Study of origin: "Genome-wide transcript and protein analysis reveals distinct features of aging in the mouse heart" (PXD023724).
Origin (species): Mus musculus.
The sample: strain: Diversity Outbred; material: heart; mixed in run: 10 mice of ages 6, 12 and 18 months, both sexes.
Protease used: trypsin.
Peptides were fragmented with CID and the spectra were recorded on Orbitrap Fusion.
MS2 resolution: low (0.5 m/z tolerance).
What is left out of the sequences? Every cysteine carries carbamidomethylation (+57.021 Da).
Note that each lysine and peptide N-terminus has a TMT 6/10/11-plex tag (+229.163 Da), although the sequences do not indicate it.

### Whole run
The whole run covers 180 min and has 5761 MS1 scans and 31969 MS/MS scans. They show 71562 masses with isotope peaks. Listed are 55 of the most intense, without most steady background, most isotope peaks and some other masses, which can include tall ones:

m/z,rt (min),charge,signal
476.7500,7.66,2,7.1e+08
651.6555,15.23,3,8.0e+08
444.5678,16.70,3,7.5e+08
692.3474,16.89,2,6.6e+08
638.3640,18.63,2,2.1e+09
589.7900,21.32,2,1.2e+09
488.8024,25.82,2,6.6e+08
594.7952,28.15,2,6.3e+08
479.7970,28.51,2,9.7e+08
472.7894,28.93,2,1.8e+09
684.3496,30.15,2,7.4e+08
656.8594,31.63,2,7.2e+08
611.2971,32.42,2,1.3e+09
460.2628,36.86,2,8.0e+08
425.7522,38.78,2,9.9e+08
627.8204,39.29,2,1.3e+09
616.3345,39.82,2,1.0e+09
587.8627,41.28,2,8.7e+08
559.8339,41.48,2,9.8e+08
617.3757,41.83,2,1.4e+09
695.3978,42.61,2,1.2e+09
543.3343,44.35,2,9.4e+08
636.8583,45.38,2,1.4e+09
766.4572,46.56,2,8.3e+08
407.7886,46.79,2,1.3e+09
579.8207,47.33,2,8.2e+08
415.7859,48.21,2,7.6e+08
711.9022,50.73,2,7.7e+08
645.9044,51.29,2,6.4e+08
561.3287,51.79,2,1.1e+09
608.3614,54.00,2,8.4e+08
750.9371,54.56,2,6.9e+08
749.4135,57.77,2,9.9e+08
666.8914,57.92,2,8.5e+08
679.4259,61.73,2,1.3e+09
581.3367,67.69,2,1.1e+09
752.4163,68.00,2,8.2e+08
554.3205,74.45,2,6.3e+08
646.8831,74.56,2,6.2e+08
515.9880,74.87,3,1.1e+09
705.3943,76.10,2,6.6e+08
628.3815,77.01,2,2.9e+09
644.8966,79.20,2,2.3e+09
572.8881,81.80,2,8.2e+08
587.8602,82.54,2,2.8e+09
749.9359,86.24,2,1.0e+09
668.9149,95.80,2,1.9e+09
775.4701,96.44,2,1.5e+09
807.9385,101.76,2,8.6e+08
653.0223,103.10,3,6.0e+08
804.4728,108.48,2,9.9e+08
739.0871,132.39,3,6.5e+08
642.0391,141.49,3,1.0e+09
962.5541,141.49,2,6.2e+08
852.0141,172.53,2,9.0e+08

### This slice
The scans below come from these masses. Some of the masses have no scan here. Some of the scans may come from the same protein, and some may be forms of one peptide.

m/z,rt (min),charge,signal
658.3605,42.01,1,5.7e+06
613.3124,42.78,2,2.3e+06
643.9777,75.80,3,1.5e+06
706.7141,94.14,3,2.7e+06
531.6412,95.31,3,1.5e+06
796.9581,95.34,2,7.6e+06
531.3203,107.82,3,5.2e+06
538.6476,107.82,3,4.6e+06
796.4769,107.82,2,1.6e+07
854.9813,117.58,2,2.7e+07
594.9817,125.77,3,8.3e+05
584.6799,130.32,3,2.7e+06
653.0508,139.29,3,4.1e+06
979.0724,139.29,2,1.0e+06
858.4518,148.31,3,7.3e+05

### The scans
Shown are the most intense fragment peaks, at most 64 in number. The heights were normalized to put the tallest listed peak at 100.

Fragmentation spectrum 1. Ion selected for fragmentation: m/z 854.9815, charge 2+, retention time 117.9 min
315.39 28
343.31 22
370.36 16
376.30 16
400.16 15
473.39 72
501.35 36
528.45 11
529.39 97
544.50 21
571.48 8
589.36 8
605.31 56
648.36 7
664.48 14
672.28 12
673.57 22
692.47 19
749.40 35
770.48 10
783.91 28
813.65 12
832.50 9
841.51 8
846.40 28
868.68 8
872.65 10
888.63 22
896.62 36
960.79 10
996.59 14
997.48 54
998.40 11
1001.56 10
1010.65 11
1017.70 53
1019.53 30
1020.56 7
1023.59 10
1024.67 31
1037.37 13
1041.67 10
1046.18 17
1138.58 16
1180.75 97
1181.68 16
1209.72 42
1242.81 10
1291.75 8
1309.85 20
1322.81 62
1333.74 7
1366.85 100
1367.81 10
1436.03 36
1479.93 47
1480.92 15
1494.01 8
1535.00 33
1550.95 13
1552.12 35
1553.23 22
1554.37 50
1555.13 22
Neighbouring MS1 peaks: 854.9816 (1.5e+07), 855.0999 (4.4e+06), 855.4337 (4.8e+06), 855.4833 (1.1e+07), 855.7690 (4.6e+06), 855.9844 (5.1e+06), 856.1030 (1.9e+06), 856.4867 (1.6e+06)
Leading candidate: LGEYGFQNAILVR
Assignment confidence: 0.85
Lower-ranked matches: LGEYGFQNALIVR (0.15)
From: Albumin (Alb, P07724)
Fragment matches (top candidate):
571.48	y5
813.65	y7
960.79	y8
1017.70	y9
1180.75	y10
1309.85	y11
1366.85	y12
529.39	b3
692.47	b4
749.40	b5
896.62	b6
1024.67	b7
1138.58	b8
1209.72	b9
1322.81	b10
1436.03	b11
1535.00	b12
370.36	y3-NH3
1291.75	y11-H2O
315.39	a1
501.35	a3
664.48	a4
343.31	b1 or y6 2+
846.40	precursor-H2O 2+
1181.68	y10 13C
1367.81	y12 13C

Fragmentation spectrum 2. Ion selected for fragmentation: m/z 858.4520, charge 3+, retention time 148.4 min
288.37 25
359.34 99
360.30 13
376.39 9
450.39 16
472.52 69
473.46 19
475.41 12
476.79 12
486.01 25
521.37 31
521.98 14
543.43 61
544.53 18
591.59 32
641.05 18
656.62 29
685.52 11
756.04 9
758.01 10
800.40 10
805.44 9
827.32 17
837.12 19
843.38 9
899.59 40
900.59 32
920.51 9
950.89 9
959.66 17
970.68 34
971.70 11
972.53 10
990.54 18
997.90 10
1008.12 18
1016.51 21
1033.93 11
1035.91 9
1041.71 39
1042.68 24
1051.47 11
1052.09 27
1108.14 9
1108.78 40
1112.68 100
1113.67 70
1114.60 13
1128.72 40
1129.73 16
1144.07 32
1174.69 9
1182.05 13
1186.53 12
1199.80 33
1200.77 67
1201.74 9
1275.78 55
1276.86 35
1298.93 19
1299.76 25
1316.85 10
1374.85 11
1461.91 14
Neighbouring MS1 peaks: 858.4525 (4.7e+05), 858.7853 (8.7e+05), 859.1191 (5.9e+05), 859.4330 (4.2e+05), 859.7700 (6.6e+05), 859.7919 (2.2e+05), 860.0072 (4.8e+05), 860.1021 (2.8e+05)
Leading candidate: GSTPLDVAAASVM[Oxidation]DNNELALALR
Assignment confidence: 0.99
From: Ryanodine receptor 2 (Ryr2, E9Q401)
Fragment matches:
288.37	y2
359.34	y3
472.52	y4
543.43	y5
656.62	y6
1128.72	y10
1275.78	y11
1374.85	y12
1461.91	y13
475.41	b3
685.52	b5
970.68	b8
486.01	b8 2+
1041.71	b9
1112.68	b10
1199.80	b11
1298.93	b12
959.66	b17 2+
1108.14	b20 2+
758.01	y14-H2O 2+
591.59	b11-H2O 2+
641.05	b12-H2O 2+
450.39	y8 2+ or b7 2+
899.59	b7 or y8
1144.07	y22 2+ or b21 2+
360.30	y3 13C
473.46	y4 13C
544.53	y5 13C
971.70	b8 13C
1042.68	b9 13C
1113.67	b10 13C
1129.73	y10 13C
1276.86	y11 13C

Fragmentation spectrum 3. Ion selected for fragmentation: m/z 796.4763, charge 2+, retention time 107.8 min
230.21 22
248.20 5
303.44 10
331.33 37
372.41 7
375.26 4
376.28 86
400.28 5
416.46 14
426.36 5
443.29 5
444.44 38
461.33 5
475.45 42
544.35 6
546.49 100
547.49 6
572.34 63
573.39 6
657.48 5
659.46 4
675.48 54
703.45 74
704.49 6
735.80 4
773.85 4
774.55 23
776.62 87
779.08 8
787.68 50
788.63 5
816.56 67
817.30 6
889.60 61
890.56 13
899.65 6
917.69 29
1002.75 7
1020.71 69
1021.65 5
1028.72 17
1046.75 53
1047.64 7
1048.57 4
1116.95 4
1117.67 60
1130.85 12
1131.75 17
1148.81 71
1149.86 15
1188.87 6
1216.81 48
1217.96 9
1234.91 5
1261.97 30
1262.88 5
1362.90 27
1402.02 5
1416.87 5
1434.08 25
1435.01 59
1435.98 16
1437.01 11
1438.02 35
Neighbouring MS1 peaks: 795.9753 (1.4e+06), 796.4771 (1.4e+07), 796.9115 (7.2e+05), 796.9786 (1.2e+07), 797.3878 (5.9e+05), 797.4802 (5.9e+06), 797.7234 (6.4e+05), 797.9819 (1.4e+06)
Leading candidate: TIQMLTEAVK
Assignment confidence: 0.99
From: Ryanodine receptor 2 (Ryr2, E9Q401)
Fragment matches:
376.28	y1
475.45	y2
546.49	y3
675.48	y4
776.62	y5
889.60	y6
1020.71	y7
1148.81	y8
1261.97	y9
331.33	b1
444.44	b2
572.34	b3
703.45	b4
816.56	b5
917.69	b6
1046.75	b7
1117.67	b8
1216.81	b9
657.48	y4-H2O
1002.75	y7-H2O
1131.75	y8-NH3
426.36	b2-H2O
899.65	b6-H2O
1028.72	b7-H2O
303.44	a1
416.46	a2
544.35	a3
1188.87	a9
787.68	precursor-H2O 2+
547.49	y3 13C
573.39	b3 13C
704.49	b4 13C
890.56	y6 13C
1021.65	y7 13C
1047.64	b7 13C
1149.86	y8 13C
1217.96	b9 13C
1262.88	y9 13C

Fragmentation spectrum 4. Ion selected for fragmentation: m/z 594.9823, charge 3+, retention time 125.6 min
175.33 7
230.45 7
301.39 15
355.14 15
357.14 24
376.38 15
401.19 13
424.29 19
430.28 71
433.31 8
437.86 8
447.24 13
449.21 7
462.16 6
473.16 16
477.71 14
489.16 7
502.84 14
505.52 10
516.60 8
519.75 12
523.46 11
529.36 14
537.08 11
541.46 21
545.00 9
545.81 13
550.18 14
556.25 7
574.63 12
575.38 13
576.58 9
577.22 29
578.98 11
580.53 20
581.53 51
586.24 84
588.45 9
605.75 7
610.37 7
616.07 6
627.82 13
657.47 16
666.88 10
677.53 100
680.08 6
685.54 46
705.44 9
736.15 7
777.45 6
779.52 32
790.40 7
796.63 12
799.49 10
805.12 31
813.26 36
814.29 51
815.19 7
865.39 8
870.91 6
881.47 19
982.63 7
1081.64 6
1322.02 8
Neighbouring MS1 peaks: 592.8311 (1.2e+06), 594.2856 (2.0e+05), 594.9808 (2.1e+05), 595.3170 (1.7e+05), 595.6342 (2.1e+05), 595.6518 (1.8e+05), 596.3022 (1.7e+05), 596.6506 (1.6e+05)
Leading candidate: AEVGVPAEFGIWTR, carrying a sodium ion in place of a proton (+21.982 Da) at an undetermined site
Assignment confidence: 0.90
From: Filamin-A (Flna, Q8BTM8)
Fragment matches:
175.33	y1
462.16	y3
575.38	y4
779.52	y6
550.18	y9 2+
627.82	y11 2+
677.53	y12 2+
301.39	b1
430.28	b2
529.36	b3
586.24	b4
685.54	b5
502.84	b8 2+
805.12	b13 2+
1081.64	y9-NH3
657.47	a5

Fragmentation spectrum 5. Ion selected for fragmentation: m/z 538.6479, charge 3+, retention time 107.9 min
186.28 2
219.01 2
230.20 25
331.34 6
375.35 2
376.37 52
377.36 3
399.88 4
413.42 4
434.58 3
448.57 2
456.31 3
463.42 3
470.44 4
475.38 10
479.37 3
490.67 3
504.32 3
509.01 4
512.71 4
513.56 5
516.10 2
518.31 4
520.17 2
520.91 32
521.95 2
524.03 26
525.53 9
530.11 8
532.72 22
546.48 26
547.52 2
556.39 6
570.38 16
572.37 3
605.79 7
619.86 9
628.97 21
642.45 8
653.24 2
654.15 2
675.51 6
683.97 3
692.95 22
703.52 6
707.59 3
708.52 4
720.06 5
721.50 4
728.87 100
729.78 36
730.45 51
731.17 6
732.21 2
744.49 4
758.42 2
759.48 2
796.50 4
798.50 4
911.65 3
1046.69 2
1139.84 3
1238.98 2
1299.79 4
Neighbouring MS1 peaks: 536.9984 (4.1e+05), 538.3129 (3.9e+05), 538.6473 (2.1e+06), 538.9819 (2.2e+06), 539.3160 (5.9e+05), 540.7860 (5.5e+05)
Against scan 3, this peptide measures about 21.98 Da heavier. The peaks in common include that scan's b1, b3, b4, y1, y2 and y3. Shifted by that mass: that scan's y5 to 798.50, y6 to 911.65.
Leading candidate: TIQMLTEAVK with a sodium ion in place of a proton (+21.982 Da) (unlocalised)
Assignment confidence: 0.90
From: Ryanodine receptor 2 (Ryr2, E9Q401)
Fragment matches:
376.37	y1
475.38	y2
546.48	y3
798.50	y5
911.65	y6
456.31	y6 2+
642.45	y9 2+
331.34	b1
572.37	b3
703.52	b4
570.38	b8 2+
619.86	b9 2+
675.51	a4
532.72	precursor-H2O 3+
377.36	y1 13C
547.52	y3 13C

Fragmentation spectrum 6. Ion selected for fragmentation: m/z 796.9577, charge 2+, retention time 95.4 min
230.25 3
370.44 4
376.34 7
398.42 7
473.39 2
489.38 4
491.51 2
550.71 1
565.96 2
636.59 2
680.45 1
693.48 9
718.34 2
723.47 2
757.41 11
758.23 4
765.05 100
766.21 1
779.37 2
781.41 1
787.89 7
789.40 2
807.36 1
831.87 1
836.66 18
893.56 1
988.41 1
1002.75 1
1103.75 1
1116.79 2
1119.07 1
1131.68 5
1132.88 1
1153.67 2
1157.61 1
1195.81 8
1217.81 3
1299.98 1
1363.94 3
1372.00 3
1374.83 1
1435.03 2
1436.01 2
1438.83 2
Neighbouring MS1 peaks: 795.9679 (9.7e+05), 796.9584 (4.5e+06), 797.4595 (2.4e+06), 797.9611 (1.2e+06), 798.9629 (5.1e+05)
Leading candidate: PAPM[Oxidation]DLSFIK
Assignment confidence: 0.90
Lower-ranked matches: PAP[Oxidation]MDLSFIK (0.10)
From: Ryanodine receptor 2 (Ryr2, E9Q401)
Fragment matches (top candidate):
376.34	y1
489.38	y2
723.47	y4
836.66	y5
1195.81	y8
398.42	b2
757.41	b5
1217.81	b9
370.44	a2
758.23	b5 13C

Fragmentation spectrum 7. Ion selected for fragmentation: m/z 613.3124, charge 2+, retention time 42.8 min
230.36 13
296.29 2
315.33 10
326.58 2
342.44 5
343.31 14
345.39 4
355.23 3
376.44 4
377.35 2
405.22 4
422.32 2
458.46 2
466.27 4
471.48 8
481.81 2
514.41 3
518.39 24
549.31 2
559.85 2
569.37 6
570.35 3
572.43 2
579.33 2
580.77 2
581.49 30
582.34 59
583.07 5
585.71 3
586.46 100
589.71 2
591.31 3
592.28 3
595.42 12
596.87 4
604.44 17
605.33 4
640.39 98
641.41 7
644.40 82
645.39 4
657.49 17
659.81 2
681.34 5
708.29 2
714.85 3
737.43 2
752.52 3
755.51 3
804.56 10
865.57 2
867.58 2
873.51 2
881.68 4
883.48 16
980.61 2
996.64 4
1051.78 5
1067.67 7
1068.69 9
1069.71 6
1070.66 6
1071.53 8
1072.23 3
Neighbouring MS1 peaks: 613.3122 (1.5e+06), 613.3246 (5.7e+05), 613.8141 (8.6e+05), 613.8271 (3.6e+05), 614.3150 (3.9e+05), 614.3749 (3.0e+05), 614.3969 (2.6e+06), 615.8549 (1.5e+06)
Leading candidate: LQDAFCSR
Assignment confidence: 0.99
From: Tether containing UBX domain for GLUT4 (Aspscr1, Q8VBT9)
Fragment matches:
422.32	y3
640.39	y5
755.51	y6
883.48	y7
343.31	b1
471.48	b2
586.46	b3
657.49	b4
804.56	b5
405.22	y3-NH3
737.43	y6-H2O
865.57	y7-H2O
315.33	a1
604.44	precursor-H2O 2+
641.41	y5 13C

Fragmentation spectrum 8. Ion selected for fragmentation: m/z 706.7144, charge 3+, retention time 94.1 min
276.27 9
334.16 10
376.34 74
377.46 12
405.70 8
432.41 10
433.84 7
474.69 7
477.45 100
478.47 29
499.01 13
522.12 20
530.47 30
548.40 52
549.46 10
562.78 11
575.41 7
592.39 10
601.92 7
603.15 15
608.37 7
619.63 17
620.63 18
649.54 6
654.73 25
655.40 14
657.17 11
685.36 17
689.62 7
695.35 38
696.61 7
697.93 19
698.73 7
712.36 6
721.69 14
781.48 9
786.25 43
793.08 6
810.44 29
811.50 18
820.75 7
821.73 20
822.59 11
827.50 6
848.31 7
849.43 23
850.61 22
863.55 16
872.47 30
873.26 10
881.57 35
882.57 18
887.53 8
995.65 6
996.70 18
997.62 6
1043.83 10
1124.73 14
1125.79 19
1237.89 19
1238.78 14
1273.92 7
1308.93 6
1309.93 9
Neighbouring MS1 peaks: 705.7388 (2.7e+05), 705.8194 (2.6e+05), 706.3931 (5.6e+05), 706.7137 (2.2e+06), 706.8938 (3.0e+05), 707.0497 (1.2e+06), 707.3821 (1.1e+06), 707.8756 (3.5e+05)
Leading candidate: SQYLQFQLADM[Oxidation]ATK
Assignment confidence: 0.99
From: Isobutyryl-CoA dehydrogenase, mitochondrial (Acad8, Q9D7B6)
Fragment matches:
376.34	y1
477.45	y2
548.40	y3
695.35	y4
810.44	y5
881.57	y6
608.37	b3
849.43	b5
996.70	b6
1124.73	b7
562.78	b7 2+
1237.89	b8
619.63	b8 2+
1308.93	b9
712.36	b10 2+
786.25	b11 2+
821.73	b12 2+
530.47	y3-H2O
377.46	y1 13C
478.47	y2 13C
549.46	y3 13C
811.50	y5 13C
882.57	y6 13C
997.62	b6 13C
1238.78	b8 13C

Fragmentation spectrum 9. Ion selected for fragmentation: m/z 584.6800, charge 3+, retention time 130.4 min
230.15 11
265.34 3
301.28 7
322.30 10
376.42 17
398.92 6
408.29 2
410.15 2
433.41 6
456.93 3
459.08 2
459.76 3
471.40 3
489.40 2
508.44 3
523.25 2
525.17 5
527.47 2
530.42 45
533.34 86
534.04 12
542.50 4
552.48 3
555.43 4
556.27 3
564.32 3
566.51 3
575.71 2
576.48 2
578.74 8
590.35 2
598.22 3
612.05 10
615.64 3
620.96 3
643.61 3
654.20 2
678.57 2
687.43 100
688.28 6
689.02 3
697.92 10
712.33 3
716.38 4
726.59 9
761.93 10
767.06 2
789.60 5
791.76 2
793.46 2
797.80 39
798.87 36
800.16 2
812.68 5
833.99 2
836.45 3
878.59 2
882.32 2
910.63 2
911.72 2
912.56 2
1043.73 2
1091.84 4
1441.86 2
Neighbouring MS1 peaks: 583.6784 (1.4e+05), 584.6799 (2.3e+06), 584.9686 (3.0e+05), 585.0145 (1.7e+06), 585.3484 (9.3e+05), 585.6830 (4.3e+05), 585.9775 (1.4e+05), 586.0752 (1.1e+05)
Leading candidate: unknown

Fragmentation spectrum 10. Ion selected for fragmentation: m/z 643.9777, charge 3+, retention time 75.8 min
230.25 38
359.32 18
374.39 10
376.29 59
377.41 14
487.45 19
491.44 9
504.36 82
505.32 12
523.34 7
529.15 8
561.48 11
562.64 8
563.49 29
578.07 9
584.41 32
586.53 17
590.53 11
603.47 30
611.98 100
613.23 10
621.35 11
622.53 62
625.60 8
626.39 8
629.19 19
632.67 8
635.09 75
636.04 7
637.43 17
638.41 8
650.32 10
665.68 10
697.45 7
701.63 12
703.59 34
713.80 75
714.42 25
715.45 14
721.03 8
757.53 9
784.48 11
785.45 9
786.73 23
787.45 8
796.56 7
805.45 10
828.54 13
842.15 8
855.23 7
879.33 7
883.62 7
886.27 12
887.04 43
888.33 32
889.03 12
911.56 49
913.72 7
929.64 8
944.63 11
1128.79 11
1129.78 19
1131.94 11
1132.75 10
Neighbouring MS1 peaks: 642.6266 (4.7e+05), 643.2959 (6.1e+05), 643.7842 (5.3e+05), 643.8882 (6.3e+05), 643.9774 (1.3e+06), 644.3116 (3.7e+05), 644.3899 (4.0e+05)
Leading candidate: EMAPNMAEWDQK with a sodium ion in place of a proton (+21.982 Da) (unlocalised)
Assignment confidence: 0.90
From: Isobutyryl-CoA dehydrogenase, mitochondrial (Acad8, Q9D7B6)
Fragment matches:
376.29	y1
504.36	y2
805.45	y4
721.03	y10 2+
786.73	y11 2+
359.32	b1
561.48	b3
563.49	b8 2+
713.80	b10 2+
787.45	y4-H2O
377.41	y1 13C
505.32	y2 13C

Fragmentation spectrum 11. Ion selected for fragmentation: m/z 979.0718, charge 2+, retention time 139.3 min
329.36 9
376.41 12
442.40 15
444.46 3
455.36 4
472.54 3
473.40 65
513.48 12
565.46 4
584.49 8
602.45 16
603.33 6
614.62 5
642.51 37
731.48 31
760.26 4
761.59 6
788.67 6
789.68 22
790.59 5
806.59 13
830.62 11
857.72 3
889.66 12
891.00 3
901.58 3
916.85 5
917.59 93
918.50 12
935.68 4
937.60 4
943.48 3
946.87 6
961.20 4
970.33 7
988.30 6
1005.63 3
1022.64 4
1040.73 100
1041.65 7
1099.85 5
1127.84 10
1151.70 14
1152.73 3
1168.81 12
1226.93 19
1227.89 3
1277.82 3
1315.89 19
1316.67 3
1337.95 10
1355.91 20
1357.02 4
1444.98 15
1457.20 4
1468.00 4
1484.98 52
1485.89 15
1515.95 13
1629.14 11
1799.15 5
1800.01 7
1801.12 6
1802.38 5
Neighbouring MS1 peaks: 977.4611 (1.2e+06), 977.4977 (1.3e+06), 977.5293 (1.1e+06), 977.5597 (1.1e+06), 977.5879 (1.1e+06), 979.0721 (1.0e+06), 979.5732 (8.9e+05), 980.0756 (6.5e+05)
Leading candidate: VLAEFQPLVEEPK
Assignment confidence: 0.99
From: Albumin (Alb, P07724)
Fragment matches:
376.41	y1
473.40	y2
602.45	y3
731.48	y4
830.62	y5
472.54	y6 2+
1040.73	y7
1168.81	y8
1315.89	y9
1444.98	y10
1515.95	y11
1629.14	y12
329.36	b1
442.40	b2
513.48	b3
642.51	b4
789.68	b5
917.59	b6
1127.84	b8
1226.93	b9
1355.91	b10
1484.98	b11
455.36	y2-H2O
584.49	y3-H2O
1022.64	y7-H2O
1151.70	y8-NH3
1337.95	b10-H2O
1468.00	b11-NH3
614.62	a4
761.59	a5
889.66	a6
1099.85	a8
970.33	precursor-H2O 2+
603.33	y3 13C
790.59	b5 13C
918.50	b6 13C
1041.65	y7 13C
1152.73	y8-NH3 13C
1227.89	b9 13C
1357.02	b10 13C
1485.89	b11 13C

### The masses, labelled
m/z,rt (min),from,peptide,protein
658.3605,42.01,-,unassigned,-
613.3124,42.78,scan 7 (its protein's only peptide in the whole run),LQDAFCSR,Aspscr1 (rests on one peptide)
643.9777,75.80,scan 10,EMAPNMAEWDQK + a sodium ion in place of a proton (+21.982 Da) (site open),Acad8
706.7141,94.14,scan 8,SQYLQFQLADM[Oxidation]ATK,Acad8
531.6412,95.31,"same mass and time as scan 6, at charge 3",PAPM[Oxidation]DLSFIK (site uncertain),Ryr2
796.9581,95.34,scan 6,PAPM[Oxidation]DLSFIK (site uncertain),Ryr2
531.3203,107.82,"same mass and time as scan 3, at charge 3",TIQMLTEAVK,Ryr2
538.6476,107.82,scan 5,"TIQMLTEAVK plus a sodium ion in place of a proton (+21.982 Da), site not determined",Ryr2
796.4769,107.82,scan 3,TIQMLTEAVK,Ryr2
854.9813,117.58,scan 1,LGEYGFQNAILVR,Alb
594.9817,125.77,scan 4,"AEVGVPAEFGIWTR and a sodium ion in place of a proton (+21.982 Da), position not fixed by the fragments",Flna
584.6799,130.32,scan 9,unassigned,-
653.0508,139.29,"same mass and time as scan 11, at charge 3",VLAEFQPLVEEPK,Alb
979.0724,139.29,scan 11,VLAEFQPLVEEPK,Alb
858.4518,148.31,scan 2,GSTPLDVAAASVM[Oxidation]DNNELALALR,Ryr2

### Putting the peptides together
- Scans 1 and 11: 2 peptides of Albumin (Alb, P07724). These scans cover residues 397-409 and 422-434 of its 608 residues.
- Scans 2, 3, 5 and 6: 3 peptides of Ryanodine receptor 2 (Ryr2, E9Q401). These scans cover residues 978-987, 1792-1801 and 2235-2257 of its 4966 residues.
- Scans 8 and 10: 2 peptides of Isobutyryl-CoA dehydrogenase, mitochondrial (Acad8, Q9D7B6). These scans cover residues 57-68 and 310-323 of its 413 residues.